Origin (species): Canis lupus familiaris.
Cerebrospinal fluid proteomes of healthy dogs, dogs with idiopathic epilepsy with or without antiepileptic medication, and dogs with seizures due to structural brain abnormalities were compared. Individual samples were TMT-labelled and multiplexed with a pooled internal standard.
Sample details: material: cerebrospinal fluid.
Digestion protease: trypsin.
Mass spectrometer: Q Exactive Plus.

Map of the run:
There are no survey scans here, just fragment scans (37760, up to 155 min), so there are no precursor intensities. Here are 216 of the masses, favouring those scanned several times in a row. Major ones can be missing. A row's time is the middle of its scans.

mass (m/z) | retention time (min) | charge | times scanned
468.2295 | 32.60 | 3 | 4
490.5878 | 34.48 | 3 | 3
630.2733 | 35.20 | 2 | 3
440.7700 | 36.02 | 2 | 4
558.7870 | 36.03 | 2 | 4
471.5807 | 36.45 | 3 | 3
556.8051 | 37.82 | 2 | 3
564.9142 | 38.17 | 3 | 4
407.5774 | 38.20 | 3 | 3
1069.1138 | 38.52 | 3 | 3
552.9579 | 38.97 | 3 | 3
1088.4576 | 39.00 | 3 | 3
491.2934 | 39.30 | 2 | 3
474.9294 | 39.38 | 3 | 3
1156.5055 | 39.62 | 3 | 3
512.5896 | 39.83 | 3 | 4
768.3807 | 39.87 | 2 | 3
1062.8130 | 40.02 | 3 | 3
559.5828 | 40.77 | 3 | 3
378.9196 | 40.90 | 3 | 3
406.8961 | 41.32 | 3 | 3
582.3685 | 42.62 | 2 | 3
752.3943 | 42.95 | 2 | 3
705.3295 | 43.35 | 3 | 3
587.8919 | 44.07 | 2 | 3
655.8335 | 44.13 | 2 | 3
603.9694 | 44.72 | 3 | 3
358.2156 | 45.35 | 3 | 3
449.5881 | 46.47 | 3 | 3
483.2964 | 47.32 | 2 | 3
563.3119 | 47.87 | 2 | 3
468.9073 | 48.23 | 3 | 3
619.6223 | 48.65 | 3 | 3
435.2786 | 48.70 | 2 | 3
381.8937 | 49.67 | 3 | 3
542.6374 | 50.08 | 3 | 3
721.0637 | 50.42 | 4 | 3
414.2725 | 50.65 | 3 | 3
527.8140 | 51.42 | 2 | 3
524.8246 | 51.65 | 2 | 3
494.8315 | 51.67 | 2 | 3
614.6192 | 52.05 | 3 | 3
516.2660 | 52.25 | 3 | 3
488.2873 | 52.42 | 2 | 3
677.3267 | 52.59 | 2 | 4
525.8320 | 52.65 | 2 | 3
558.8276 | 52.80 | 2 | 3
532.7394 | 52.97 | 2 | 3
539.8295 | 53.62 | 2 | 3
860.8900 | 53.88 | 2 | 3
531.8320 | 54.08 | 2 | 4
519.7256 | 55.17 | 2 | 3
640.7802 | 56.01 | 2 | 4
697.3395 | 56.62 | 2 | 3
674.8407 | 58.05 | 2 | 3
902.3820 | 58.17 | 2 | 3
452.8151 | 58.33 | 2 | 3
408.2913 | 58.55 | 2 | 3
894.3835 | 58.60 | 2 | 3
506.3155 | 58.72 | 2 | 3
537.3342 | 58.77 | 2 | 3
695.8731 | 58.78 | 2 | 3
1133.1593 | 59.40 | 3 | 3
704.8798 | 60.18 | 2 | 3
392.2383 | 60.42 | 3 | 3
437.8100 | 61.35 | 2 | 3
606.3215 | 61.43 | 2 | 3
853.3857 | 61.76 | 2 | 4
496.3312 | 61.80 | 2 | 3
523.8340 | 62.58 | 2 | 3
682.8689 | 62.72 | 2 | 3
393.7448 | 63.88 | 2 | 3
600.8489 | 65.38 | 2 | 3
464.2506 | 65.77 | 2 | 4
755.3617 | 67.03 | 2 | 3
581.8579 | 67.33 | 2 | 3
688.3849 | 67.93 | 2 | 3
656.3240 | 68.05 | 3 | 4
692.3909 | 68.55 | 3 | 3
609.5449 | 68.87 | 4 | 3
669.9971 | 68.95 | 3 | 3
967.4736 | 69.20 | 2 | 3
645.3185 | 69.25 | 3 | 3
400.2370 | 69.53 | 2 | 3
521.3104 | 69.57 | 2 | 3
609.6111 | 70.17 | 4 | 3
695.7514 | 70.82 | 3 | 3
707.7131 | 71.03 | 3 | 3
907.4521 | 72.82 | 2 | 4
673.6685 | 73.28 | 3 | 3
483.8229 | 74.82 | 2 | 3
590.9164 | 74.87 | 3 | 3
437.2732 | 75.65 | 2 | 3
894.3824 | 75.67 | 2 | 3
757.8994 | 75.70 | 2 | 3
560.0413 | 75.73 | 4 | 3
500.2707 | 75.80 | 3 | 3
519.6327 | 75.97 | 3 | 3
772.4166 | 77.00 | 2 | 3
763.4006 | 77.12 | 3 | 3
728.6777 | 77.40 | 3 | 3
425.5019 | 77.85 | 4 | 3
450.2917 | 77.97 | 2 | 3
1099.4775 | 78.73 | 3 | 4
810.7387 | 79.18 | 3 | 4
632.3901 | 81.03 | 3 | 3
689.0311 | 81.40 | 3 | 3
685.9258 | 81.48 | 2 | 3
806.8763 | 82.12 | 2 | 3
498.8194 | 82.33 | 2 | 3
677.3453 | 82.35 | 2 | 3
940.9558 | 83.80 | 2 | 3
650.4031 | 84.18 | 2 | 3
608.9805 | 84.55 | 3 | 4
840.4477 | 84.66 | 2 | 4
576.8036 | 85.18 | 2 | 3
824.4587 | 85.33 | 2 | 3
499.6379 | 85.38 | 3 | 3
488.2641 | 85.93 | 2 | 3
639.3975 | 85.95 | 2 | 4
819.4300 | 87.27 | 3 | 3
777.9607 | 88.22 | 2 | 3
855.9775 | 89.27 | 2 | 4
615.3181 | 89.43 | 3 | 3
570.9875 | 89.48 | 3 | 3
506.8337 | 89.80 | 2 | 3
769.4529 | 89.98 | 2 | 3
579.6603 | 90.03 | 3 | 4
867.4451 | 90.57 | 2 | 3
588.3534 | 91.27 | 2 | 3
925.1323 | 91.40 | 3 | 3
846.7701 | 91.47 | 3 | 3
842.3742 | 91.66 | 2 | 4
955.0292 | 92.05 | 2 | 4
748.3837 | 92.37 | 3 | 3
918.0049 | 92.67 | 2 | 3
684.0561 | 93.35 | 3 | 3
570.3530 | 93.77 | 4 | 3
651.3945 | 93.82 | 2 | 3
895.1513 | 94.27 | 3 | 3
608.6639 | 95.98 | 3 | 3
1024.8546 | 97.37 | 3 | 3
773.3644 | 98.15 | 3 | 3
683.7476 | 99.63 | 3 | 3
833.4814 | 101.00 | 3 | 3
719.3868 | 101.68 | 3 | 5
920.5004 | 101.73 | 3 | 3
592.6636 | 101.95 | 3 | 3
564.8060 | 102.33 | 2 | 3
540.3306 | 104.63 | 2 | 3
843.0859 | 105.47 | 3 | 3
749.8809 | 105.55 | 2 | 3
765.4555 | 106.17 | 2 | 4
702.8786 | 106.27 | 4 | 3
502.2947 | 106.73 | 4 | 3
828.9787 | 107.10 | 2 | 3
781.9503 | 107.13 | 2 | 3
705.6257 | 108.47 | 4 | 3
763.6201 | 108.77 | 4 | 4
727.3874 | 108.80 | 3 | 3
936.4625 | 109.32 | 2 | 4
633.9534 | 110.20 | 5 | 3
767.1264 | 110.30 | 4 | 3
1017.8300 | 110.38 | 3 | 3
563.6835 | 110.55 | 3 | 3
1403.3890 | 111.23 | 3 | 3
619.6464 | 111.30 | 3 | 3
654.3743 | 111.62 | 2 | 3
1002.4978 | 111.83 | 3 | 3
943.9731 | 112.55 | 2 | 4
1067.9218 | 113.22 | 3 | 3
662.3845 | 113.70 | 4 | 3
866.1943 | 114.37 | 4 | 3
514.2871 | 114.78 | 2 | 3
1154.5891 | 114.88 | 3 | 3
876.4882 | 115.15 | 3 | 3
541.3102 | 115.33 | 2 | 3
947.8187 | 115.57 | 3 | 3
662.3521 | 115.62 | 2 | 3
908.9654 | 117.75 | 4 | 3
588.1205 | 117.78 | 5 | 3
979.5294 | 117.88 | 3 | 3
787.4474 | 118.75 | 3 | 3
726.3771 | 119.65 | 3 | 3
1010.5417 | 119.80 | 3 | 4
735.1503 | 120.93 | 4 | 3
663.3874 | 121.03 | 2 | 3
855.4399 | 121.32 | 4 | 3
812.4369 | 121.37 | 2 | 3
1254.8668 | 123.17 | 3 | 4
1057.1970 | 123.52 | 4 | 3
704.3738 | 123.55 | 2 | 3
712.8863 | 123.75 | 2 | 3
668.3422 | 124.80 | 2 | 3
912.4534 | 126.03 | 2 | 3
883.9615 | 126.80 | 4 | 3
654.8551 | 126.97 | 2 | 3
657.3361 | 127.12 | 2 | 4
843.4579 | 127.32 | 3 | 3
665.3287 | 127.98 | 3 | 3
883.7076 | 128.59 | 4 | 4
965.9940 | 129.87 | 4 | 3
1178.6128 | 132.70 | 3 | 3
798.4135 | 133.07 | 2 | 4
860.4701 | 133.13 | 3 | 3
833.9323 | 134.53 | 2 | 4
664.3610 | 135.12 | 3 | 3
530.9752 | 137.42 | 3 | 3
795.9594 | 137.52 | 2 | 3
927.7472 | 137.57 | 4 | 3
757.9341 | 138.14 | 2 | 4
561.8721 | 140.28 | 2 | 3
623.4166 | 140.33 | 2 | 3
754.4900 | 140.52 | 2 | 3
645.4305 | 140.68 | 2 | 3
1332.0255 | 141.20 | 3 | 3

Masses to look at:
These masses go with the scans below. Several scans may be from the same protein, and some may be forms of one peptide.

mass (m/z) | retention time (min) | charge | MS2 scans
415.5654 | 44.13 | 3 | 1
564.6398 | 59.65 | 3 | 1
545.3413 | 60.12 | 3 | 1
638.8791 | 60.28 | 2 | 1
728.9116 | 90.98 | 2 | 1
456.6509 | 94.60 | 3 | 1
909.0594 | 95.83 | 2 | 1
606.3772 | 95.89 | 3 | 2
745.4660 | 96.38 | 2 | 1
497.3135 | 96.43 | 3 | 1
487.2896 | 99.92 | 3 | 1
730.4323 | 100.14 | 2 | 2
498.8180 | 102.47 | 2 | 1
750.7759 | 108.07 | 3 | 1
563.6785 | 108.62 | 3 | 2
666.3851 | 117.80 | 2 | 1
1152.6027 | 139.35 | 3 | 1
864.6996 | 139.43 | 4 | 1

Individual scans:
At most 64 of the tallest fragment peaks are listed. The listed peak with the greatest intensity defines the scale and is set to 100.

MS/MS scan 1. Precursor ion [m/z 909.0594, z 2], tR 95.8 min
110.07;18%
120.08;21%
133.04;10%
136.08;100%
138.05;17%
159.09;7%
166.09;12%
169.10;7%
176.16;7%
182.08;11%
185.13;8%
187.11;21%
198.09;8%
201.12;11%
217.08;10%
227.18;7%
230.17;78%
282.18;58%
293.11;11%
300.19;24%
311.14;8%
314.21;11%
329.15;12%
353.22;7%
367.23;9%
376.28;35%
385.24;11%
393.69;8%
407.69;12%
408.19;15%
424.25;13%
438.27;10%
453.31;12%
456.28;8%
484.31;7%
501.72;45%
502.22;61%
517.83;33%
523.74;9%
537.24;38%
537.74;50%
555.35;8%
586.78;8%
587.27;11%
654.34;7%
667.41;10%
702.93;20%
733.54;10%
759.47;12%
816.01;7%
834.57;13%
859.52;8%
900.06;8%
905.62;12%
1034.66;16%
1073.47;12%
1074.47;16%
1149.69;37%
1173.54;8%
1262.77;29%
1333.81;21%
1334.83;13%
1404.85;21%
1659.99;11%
Matches:
* VSLLAAIDEATK[+229.1629]K[+229.1629], 99%
From: Apolipoprotein A-I (APOA1, P02648)
Ions assigned: cleaved tag (230.17); b3-H2O (282.18); y6 (1149.69); y1 (376.28); y7 (1262.77); b3 (300.19); b2 (187.11); y9 (1404.85); y8 (1333.81); y9++ (702.93); y5 (1034.66); y3 (834.57); y4 (905.62); y10++ (759.47); internal SLL (314.21); y8++ (667.41); y2 (733.54); y12++ (859.52); precursor-H2O++ (900.06); b6 (555.35); b2-H2O (169.10); y11++ (816.01); b5 (484.31)

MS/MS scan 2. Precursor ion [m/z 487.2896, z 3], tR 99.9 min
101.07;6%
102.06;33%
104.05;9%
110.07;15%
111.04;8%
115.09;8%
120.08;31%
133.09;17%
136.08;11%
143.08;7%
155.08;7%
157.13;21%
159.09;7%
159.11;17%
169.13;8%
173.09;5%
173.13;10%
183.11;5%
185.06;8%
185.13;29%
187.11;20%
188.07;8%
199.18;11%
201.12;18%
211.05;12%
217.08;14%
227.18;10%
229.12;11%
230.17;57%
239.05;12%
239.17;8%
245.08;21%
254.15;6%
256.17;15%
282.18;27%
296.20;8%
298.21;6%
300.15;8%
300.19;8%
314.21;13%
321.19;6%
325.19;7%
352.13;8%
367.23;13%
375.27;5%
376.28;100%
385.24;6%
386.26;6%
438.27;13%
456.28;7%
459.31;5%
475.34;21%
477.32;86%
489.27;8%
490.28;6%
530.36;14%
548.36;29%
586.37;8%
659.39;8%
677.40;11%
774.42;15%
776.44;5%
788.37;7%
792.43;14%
Compared with scan 1, this peptide measures about 357.26 Da lighter. The peaks in common include scan 1's b2, b3 and y1. Moved by the same mass: scan 1's y3 to 477.32 (y2 here), y4 to 548.36 (y3 here), y5 to 677.40 (y4 here), y6 to 792.43 (y5 here).
Matches:
* VSLLAAIDEATK[+229.1629], 99%
From: Apolipoprotein A-I (APOA1, P02648)
Ions assigned: y1 (376.28); y2 (477.32); cleaved tag (230.17); immonium E (102.06); y3 (548.36); b3-H2O (282.18); b2 (187.11); a2 (159.11); y5-H2O (774.42); internal LAA (256.17); y5 (792.43); y3-H2O (530.36); internal SLL (314.21); y4 (677.40); b3 (300.19); y4-H2O (659.39); y2++ (239.17); internal AID (300.15); internal SLL-H2O (296.20); internal SLLA (385.24); internal LLA (298.21); y2-H2O (459.31)

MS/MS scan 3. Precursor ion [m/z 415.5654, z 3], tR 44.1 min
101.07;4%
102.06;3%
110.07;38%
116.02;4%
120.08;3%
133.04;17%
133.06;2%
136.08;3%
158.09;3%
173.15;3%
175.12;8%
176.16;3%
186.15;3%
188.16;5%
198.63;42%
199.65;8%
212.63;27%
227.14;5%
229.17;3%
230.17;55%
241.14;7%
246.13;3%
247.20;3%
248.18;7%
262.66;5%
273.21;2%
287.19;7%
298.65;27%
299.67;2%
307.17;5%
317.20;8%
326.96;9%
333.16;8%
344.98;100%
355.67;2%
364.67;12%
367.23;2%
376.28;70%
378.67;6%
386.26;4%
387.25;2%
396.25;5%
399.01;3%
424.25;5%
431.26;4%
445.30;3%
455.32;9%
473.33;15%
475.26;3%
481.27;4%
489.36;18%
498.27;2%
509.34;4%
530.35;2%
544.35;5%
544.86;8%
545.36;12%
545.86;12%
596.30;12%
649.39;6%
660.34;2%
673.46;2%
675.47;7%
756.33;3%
Matches:
* [+229.1629]-GHGDC[+57.0215]LK[+229.1629], 99%
From: Reelin (RELN, A0A8I3P051)
Ions assigned: y1 (376.28); cleaved tag (230.17); immonium H (110.07); b4++ (298.65); b2++ (212.63); y2 (489.36); immonium C(cam) (133.04); b4 (596.30); b1 (287.19); b3++ (241.14); y3 (649.39); b5++ (378.67); b2 (424.25); a2 (396.25); b3 (481.27); b5 (756.33)

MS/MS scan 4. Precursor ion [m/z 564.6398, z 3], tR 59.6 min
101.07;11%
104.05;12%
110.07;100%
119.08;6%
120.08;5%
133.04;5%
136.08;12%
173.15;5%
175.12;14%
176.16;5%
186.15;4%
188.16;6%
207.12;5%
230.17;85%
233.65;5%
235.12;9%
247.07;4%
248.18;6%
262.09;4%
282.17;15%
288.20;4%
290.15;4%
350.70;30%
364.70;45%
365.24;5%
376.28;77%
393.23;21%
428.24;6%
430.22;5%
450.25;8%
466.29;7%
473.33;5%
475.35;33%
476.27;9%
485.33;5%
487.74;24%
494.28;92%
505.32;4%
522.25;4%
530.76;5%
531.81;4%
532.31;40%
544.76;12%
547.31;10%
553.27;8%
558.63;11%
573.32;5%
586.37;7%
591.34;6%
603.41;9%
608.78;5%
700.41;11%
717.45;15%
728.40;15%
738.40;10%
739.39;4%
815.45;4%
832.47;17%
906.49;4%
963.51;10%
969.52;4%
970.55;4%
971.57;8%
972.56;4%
Matches:
* [+229.1629]-YTPHMDNQVK[+229.1629] with an M+1 precursor, 99%
From: Reelin (RELN, A0A8I3P051)
Ions assigned: immonium H (110.07); b2 (494.28); cleaved tag (230.17); y1 (376.28); b4++ (364.70); y2 (475.35); b6++ (487.74); b1 (393.23); y5 (832.47); b4 (728.40); y4 (717.45); immonium Y (136.08); immonium M (104.05); b7++ (544.76); precursor-NH3+++ (558.63); immonium Q (101.07); y6 (963.51); internal PH (235.12); b2-H2O (476.27); y3 (603.41); a2 (466.29); y3-NH3 (586.37); b3 (591.34); a1 (365.24); b5++ (430.22); b8++ (608.78); internal PH-CO (207.12); b3-H2O (573.32); y5-NH3 (815.45); internal MD (247.07)

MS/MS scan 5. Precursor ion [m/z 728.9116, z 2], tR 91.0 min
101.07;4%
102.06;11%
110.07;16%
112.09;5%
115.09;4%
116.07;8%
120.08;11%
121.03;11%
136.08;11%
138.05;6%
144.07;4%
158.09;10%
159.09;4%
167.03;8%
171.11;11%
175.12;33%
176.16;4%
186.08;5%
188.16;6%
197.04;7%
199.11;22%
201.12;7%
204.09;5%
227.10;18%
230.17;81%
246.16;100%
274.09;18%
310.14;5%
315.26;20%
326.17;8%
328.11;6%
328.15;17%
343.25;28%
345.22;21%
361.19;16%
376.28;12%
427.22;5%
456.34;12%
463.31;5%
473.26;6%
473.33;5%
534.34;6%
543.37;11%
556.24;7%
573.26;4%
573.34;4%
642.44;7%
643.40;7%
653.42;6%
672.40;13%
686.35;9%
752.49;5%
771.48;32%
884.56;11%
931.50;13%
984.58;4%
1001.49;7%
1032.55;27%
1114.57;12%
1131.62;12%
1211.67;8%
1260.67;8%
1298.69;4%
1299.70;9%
Matches:
* [+229.1629]-IISVELPDDAR, 99%
From: Reelin (RELN, A0A8I3P051)
Ions assigned: y2 (246.16); cleaved tag (230.17); y1 (175.12); b5 (771.48); b1 (343.25); a1 (315.26); y3 (361.19); b2 (456.34); y10 (1114.57); b3 (543.37); immonium E (102.06); b6 (884.56); y1-NH3 (158.09); y6 (686.35); b9 (1211.67); internal LPD (326.17); y9 (1001.49); y5-NH3 (556.24); b4 (642.44); internal PDD (328.11); immonium R-NH3 (112.09); y5 (573.26)

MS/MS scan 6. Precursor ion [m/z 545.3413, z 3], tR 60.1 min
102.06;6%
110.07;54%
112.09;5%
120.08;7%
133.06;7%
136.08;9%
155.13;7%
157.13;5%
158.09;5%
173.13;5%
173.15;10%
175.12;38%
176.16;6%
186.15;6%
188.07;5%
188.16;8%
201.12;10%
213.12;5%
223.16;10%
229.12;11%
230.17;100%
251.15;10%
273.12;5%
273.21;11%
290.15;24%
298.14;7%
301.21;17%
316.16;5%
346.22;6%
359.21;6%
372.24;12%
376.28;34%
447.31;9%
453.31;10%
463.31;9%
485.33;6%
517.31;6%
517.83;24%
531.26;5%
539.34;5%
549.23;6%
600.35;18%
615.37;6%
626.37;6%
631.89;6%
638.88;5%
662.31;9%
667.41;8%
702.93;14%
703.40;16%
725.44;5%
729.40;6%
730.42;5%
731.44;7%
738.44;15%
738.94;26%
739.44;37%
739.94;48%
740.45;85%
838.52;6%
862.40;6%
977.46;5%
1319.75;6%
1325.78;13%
Against scan 1, this peptide measures about 183.10 Da lighter. Shared peaks include scan 1's y1 and y8++. Shifted by that mass: scan 1's b5 to 301.21 (b1 here), b6 to 372.24 (b2 here).
Matches:
* [+229.1629]-AAIDEATK[+229.1629]K[+229.1629], 99%
From: Apolipoprotein A-I (APOA1, P02648)
Ions assigned: cleaved tag (230.17); y1 (376.28); y5++ (517.83); b4 (600.35); b1 (301.21); b2 (372.24); a1 (273.21); y4++ (453.31); y8++ (667.41); b5 (729.40); y7++ (631.89); b3 (485.33); immonium E (102.06); precursor-H2O+++ (539.34)

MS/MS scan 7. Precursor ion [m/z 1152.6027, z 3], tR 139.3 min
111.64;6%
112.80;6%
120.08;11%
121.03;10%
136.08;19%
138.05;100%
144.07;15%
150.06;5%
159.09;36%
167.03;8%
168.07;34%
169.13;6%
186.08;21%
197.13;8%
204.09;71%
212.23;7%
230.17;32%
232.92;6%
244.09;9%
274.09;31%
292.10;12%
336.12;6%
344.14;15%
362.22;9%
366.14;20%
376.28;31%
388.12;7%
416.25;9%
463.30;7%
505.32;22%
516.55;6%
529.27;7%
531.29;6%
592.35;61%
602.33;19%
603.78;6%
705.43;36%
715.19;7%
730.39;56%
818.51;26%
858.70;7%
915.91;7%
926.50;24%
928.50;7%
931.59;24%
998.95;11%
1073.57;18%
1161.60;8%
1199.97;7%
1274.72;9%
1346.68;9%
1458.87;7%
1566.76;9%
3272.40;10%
Matches:
* [+229.1629]-WWQPVFSGEGYDQWALDDIIILSEK[+229.1629] with an M+2 precursor, 98%
From: Reelin (RELN, A0A8I3P051)
Ions assigned: y3 (592.35); b3 (730.39); immonium W (159.09); y4 (705.43); cleaved tag (230.17); y1 (376.28); y5 (818.51); b5 (926.50); y6 (931.59); y2 (505.32); b2 (602.33); immonium Y (136.08); b6 (1073.57); internal LDD (344.14); immonium F (120.08); internal DQ (244.09); b1 (416.25); y9 (1274.72); b9 (1346.68); b11 (1566.76); internal PV (197.13); y11 (1458.87); internal GYD (336.12); internal PV-CO (169.13)

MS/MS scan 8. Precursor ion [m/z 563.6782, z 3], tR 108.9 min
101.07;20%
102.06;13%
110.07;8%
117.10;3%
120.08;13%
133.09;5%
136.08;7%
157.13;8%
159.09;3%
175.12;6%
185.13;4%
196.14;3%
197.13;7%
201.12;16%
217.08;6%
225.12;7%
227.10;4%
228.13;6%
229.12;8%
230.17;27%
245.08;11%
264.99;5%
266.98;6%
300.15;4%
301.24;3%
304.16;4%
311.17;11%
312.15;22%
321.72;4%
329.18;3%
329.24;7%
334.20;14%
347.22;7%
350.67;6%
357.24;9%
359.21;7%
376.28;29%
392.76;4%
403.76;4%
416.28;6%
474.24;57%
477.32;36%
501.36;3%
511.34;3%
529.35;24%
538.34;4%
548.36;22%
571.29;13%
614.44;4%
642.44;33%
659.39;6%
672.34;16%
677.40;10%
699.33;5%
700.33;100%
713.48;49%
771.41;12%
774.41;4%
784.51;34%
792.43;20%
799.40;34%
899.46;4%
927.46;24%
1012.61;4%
Compared with scan 2, this peptide measures about 229.17 Da heavier. Recurring here: scan 2's y1, y2, y3, y4 and y5. Moved by the same mass: scan 2's b3 to 529.35.
Matches:
* [+229.1629]-VSLLAAIDEATK[+229.1629], 99%
From: Apolipoprotein A-I (APOA1, P02648)
Ions assigned: b5 (713.48); y2 (477.32); b6 (784.51); b4 (642.44); y1 (376.28); cleaved tag (230.17); b3 (529.35); y3 (548.36); y5 (792.43); immonium E (102.06); y4 (677.40); b1 (329.24); y4-H2O (659.39); internal AID (300.15); y5-H2O (774.41); a4 (614.44); b3-H2O (511.34); a3 (501.36); a1 (301.24)

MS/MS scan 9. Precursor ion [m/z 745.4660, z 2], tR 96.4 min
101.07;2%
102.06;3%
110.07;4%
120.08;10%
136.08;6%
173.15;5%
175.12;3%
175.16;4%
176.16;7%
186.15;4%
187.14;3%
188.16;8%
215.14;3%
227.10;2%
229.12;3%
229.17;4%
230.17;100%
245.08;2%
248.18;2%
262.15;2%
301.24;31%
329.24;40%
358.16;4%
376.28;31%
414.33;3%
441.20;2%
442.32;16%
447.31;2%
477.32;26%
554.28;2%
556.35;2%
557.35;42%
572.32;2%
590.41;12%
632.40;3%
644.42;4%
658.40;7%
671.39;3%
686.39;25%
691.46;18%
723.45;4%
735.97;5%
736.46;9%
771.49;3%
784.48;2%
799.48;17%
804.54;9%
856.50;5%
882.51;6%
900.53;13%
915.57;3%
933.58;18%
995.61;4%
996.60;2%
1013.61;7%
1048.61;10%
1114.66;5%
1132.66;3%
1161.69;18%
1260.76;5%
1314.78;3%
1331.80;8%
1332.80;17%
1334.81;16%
Matches:
* [+229.1629]-VLDELTLTK[+229.1629], 99%
From: Keratin, type I cytoskeletal 10 (KRT10, P13645, Homo sapiens) (or a close relative), a common contaminant
Ions assigned: cleaved tag (230.17); b3 (557.35); b1 (329.24); y1 (376.28); a1 (301.24); y2 (477.32); b4 (686.39); y6 (933.58); y8 (1161.69); y4 (691.46); b5 (799.48); b2 (442.32); b6 (900.53); y3 (590.41); y7 (1048.61); y5 (804.54); precursor-H2O++ (736.46); b7 (1013.61); a4 (658.40); b6-H2O (882.51); b8 (1114.66); internal LDE (358.16); b7-H2O (995.61); y6-H2O (915.57); immonium E (102.06); a2 (414.33); internal LD (229.12); a5 (771.49); internal LT-CO (187.14); internal LT (215.14); internal DE (245.08)

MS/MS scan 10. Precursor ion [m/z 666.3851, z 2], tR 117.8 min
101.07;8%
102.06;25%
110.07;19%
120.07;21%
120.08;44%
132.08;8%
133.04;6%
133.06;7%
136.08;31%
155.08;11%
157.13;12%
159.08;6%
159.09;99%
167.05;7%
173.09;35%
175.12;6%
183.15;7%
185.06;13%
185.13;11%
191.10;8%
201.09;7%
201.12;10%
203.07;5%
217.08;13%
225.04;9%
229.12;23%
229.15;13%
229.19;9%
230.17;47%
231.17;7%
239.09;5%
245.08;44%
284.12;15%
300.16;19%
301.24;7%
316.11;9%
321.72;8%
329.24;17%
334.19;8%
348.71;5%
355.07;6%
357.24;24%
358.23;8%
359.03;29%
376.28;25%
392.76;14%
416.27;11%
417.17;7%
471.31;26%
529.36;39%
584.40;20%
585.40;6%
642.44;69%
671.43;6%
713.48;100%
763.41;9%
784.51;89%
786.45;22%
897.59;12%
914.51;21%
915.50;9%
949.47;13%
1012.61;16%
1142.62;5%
Compared with scan 8, the neutral mass is about 357.26 Da lighter. The peaks in common include that scan's b1, b3, b4, b5 and b6. Moved by the same mass: that scan's y2 to 120.07 (y1 here), y3 to 191.10 (y2 here).
Matches:
* [+229.1629]-VSLLAAIDEAT, 99%
From: Apolipoprotein A-I (APOA1, P02648)
Ions assigned: b5 (713.48); b6 (784.51); b4 (642.44); cleaved tag (230.17); b3 (529.36); y2-H2O (173.09); y1-H2O (102.06); y1 (120.07); internal AID (300.16); b1 (329.24); b8 (1012.61); b7 (897.59); b2 (416.27); internal DEA (316.11); y2 (191.10); a1 (301.24); y4-H2O (417.17)

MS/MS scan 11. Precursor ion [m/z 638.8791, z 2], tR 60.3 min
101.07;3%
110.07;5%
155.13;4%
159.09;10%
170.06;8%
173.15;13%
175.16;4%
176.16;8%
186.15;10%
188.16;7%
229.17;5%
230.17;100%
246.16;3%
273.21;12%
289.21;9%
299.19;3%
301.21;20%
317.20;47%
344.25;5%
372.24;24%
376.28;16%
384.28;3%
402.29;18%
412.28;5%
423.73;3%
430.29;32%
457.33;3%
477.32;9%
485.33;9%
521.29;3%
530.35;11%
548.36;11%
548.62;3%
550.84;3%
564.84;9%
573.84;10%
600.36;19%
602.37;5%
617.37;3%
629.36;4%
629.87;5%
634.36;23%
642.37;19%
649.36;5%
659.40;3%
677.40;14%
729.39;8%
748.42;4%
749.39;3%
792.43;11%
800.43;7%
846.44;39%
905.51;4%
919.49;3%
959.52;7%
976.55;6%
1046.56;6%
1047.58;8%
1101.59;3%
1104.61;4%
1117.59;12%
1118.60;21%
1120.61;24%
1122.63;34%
Relative to scan 2, the neutral mass is about 183.10 Da lighter. The peaks in common include that scan's y1, y2, y3, y4 and y5.
Matches:
* [+229.1629]-AAIDEATK[+229.1629], 99%
From: Apolipoprotein A-I (APOA1, P02648)
Ions assigned: cleaved tag (230.17); b2 (372.24); b1 (301.21); b4 (600.36); y1 (376.28); y4 (677.40); a1 (273.21); y3 (548.36); y5 (792.43); y3-H2O (530.35); y2 (477.32); b3 (485.33); b5 (729.39); y7-NH3 (959.52); b6 (800.43); y7 (976.55); a2 (344.25); precursor-H2O++ (629.87); y6 (905.51); y4-H2O (659.40); a3 (457.33)

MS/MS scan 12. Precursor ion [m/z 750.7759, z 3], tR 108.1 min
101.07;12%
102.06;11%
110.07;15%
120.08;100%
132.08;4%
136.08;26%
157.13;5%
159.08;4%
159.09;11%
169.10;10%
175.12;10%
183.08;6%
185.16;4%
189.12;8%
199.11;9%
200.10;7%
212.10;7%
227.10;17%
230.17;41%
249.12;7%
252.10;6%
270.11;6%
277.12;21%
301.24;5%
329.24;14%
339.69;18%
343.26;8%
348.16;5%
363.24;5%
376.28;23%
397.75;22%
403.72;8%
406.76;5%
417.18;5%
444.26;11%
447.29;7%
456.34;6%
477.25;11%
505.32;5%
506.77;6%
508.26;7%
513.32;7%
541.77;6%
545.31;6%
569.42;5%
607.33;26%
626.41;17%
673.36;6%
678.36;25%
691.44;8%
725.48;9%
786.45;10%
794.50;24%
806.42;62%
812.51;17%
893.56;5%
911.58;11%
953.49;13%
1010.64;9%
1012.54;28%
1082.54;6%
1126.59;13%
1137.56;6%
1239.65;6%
Matches:
* [+229.1629]-VPSLVSVVINPELQTPATR with an M+1 precursor, 99%
From: Reelin (RELN, A0A8I3P051)
Ions assigned: cleaved tag (230.17); y9 (1012.54); b6-H2O (794.50); b6 (812.51); b4 (626.41); b1 (329.24); y10 (1126.59); immonium Q (101.07); y4 (444.26); b7 (911.58); immonium E (102.06); y1 (175.12); y7 (786.45); b5 (725.48); b8 (1010.64); b3 (513.32); y6 (673.36); y5 (545.31); y9++ (506.77); b7-H2O (893.56); a1 (301.24)

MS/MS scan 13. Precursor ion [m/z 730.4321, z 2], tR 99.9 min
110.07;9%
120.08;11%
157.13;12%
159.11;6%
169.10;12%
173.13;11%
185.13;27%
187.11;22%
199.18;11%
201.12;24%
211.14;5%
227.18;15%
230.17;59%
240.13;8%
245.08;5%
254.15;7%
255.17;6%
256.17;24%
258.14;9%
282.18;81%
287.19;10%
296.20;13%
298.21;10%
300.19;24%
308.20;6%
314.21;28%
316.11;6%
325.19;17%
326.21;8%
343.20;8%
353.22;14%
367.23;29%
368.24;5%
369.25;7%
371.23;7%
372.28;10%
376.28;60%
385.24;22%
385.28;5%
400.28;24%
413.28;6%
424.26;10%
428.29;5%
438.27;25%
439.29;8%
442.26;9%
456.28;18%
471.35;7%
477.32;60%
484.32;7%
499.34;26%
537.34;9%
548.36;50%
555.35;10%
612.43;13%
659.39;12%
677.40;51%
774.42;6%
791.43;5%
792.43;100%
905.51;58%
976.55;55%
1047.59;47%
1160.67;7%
The same neutral mass as scan 2, in a different charge state and at about the same time. Recurring here: that scan's b2, b3, y1, y2, y3, y4 and y5.
Matches:
* VSLLAAIDEATK[+229.1629], 99%
From: Apolipoprotein A-I (APOA1, P02648)
Ions assigned: y5 (792.43); b3-H2O (282.18); y1 (376.28); y2 (477.32); cleaved tag (230.17); y6 (905.51); y7 (976.55); y4 (677.40); y3 (548.36); y8 (1047.59); internal SLL (314.21); internal LA (185.13); b3 (300.19); internal SL (201.12); internal LAA (256.17); internal SLLA (385.24); b2 (187.11); internal LL (227.18); internal SLL-H2O (296.20); y4-H2O (659.39); internal LA-CO (157.13); b2-H2O (169.10); internal LL-CO (199.18); internal SL-CO (173.13); internal LLA (298.21); b6 (555.35); b6-H2O (537.34); y9 (1160.67); internal LLAA (369.25); internal DEA (316.11); y5-H2O (774.42); b4 (413.28); a2 (159.11); a4 (385.28); internal DE (245.08)

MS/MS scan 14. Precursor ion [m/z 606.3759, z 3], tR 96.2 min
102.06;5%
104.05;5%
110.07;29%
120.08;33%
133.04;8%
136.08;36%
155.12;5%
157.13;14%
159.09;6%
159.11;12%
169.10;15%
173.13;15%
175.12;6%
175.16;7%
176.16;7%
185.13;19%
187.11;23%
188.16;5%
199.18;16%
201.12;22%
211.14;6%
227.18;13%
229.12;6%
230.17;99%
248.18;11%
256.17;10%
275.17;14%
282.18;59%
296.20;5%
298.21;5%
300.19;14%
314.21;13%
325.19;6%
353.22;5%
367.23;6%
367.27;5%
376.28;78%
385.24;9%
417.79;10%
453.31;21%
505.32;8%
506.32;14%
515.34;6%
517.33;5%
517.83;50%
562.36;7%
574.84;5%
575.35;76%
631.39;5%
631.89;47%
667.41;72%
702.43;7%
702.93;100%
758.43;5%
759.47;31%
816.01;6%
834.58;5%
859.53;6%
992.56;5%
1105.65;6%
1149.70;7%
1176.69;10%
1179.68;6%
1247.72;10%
The same neutral mass as scan 1, in a different charge state and at about the same time. Recurring here: that scan's b3, y1, y3, y8++, y9++, y10++, y11++ and y12++.
Matches:
* VSLLAAIDEATK[+229.1629]K[+229.1629], 99%
From: Apolipoprotein A-I (APOA1, P02648)
Ions assigned: y9++ (702.93); cleaved tag (230.17); y1 (376.28); y6++ (575.35); y8++ (667.41); b3-H2O (282.18); y5++ (517.83); y7++ (631.89); y10++ (759.47); b2 (187.11); internal SL (201.12); y4++ (453.31); internal LA (185.13); internal LL-CO (199.18); b2-H2O (169.10); internal SL-CO (173.13); internal LA-CO (157.13); b3 (300.19); internal LL (227.18); internal SLL (314.21); a2 (159.11); y3++ (417.79); internal LAA (256.17); y12++ (859.53); internal ID (229.12); y11++ (816.01); immonium E (102.06); internal LLA (298.21); y3 (834.58); y2++ (367.27); internal SLL-H2O (296.20)

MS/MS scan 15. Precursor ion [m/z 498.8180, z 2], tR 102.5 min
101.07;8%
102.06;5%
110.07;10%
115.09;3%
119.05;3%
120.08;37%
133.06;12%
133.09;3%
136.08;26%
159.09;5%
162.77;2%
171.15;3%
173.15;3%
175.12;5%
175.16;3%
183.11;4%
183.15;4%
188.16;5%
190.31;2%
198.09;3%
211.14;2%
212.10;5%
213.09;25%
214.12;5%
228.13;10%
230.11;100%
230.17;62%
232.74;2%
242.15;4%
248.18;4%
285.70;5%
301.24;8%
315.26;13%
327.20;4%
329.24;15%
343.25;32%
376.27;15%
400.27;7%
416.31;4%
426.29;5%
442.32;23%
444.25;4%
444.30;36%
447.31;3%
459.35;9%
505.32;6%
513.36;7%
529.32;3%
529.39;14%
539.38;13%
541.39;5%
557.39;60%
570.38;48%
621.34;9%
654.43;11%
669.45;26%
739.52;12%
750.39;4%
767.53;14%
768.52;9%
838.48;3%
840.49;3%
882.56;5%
Matches:
* [+229.1629]-ITIPLPN, 98%
From: Reelin (RELN, A0A8I3P051)
Ions assigned: y2 (230.11); cleaved tag (230.17); b3 (557.39); b2 (444.30); b1 (343.25); y2-NH3 (213.09); a3 (529.39); b5 (767.53); a1 (315.26); b3-H2O (539.38); y1 (133.06); a5 (739.52); b4 (654.43); y2-H2O (212.10); b2-H2O (426.29); internal IP-CO (183.15); a2 (416.31); internal IP (211.14)

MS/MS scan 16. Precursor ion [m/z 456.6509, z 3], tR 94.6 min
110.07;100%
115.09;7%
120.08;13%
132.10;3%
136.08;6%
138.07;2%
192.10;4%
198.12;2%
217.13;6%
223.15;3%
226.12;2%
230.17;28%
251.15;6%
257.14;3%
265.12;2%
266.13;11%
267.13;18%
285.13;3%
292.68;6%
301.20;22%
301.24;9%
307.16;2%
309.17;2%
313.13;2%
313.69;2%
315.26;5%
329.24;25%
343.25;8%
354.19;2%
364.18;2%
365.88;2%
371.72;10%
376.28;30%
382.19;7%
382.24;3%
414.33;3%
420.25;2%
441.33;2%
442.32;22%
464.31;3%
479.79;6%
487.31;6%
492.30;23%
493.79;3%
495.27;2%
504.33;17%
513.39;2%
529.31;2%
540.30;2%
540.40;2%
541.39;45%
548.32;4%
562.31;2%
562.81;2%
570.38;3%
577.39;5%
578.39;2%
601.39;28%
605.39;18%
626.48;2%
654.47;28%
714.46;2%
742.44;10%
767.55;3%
Matches:
* [+229.1629]-VIVLLPQK[+229.1629], 99%
From: Reelin (RELN, A0A8I3P051)
Ions assigned: b3 (541.39); y1 (376.28); cleaved tag (230.17); b4 (654.47); y3 (601.39); b1 (329.24); y3++ (301.20); b2 (442.32); y2 (504.33); a1 (301.24); y2-NH3 (487.31); y3-NH3++ (292.68); a2 (414.33); b5 (767.55); internal PQ (226.12); a4 (626.48); internal PQ-CO (198.12); a3 (513.39)

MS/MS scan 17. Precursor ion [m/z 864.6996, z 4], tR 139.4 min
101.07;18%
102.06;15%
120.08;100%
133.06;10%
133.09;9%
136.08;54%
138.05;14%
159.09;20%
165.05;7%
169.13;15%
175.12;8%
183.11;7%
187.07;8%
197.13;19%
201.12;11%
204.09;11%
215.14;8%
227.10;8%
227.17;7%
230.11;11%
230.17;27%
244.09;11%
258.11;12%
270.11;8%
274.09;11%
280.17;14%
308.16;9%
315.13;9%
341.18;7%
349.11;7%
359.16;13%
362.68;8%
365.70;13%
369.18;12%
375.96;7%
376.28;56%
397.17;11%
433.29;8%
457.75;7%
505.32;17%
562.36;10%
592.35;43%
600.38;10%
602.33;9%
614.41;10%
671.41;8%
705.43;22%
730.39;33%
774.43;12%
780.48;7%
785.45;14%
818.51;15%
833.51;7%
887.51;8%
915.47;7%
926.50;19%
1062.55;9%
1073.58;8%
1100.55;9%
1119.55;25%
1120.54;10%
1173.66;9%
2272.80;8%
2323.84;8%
Matches:
* [+229.1629]-WWQPVFSGEGYDQWALDDIIILSEK[+229.1629] with an M+2 precursor, 85%
From: Reelin (RELN, A0A8I3P051)
Ions assigned: immonium F (120.08); y1 (376.28); immonium Y (136.08); y3 (592.35); b3 (730.39); cleaved tag (230.17); y4 (705.43); immonium W (159.09); internal PV (197.13); b5 (926.50); immonium Q (101.07); y2 (505.32); internal PV-CO (169.13); immonium E (102.06); y5 (818.51); internal LS (201.12); internal DQ (244.09); b2 (602.33); b6 (1073.58); internal GE (187.07); internal LS-H2O (183.11); internal II (227.17)

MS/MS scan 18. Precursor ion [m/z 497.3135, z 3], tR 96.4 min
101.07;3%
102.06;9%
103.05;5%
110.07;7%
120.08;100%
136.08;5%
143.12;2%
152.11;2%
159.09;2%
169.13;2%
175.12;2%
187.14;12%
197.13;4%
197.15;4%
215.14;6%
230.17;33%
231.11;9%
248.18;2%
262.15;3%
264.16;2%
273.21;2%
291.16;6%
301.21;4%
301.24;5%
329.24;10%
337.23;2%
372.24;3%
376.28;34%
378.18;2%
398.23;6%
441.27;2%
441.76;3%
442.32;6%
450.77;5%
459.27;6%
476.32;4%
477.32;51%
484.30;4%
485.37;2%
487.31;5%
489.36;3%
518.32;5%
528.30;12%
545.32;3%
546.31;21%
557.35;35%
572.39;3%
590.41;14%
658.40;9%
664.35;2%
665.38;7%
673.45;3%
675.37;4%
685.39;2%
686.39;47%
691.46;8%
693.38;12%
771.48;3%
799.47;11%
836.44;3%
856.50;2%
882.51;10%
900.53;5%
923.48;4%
The same neutral mass as scan 9, at another charge and at about the same time. The peaks in common include scan 9's b3, b4, b5, b6, y1, y2, y3 and y4.
Matches:
* [+229.1629]-VLDELTLTK[+229.1629], 99%
From: Keratin, type I cytoskeletal 10 (KRT10, P13645, Homo sapiens) (or a close relative), a common contaminant
Ions assigned: y2 (477.32); b4 (686.39); b3 (557.35); y1 (376.28); cleaved tag (230.17); y3 (590.41); internal LT-CO (187.14); b5 (799.47); b1 (329.24); b6-H2O (882.51); immonium E (102.06); a4 (658.40); y4 (691.46); internal LT (215.14); b2 (442.32); a1 (301.24); b6 (900.53); internal LT-H2O (197.13); y3-H2O (572.39); y4-H2O (673.45); a5 (771.48); y4-H2O++ (337.23)

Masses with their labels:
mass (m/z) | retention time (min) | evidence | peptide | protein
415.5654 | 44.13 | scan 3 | [+229.1629]-GHGDC[+57.0215]LK[+229.1629] | RELN
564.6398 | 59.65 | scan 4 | [+229.1629]-YTPHMDNQVK[+229.1629] with an M+1 precursor | RELN
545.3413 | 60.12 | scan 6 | [+229.1629]-AAIDEATK[+229.1629]K[+229.1629] | APOA1
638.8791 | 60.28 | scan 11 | [+229.1629]-AAIDEATK[+229.1629] | APOA1
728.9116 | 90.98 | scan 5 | [+229.1629]-IISVELPDDAR | RELN
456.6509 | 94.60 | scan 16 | [+229.1629]-VIVLLPQK[+229.1629] | RELN
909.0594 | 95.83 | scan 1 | VSLLAAIDEATK[+229.1629]K[+229.1629] | APOA1
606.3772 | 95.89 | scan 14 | VSLLAAIDEATK[+229.1629]K[+229.1629] | APOA1
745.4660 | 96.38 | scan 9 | [+229.1629]-VLDELTLTK[+229.1629] | KRT10 of Homo sapiens (or a close relative), a contaminant
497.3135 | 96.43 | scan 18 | [+229.1629]-VLDELTLTK[+229.1629] | KRT10 of Homo sapiens (or a close relative), a contaminant
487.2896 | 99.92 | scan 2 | VSLLAAIDEATK[+229.1629] | APOA1
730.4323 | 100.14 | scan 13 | VSLLAAIDEATK[+229.1629] | APOA1
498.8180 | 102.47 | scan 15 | [+229.1629]-ITIPLPN | RELN
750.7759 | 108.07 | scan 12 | [+229.1629]-VPSLVSVVINPELQTPATR with an M+1 precursor | RELN
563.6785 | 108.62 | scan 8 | [+229.1629]-VSLLAAIDEATK[+229.1629] | APOA1
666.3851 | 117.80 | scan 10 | [+229.1629]-VSLLAAIDEAT | APOA1
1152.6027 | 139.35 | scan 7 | [+229.1629]-WWQPVFSGEGYDQWALDDIIILSEK[+229.1629] with an M+2 precursor | RELN
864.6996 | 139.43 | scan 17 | [+229.1629]-WWQPVFSGEGYDQWALDDIIILSEK[+229.1629] with an M+2 precursor | RELN

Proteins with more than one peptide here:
- Scans 1, 2, 6, 8, 10, 11, 13 and 14: 5 peptides of Apolipoprotein A-I (APOA1, P02648). These scans cover residues 250-262 of its 266 residues.
- Scans 3, 4, 5, 7, 12, 15, 16 and 17: 7 peptides of Reelin (RELN, A0A8I3P051). These scans cover residues 541-559, 657-663, 845-855, 962-971, 1016-1023, 1221-1245 and 2884-2890 of its 3519 residues.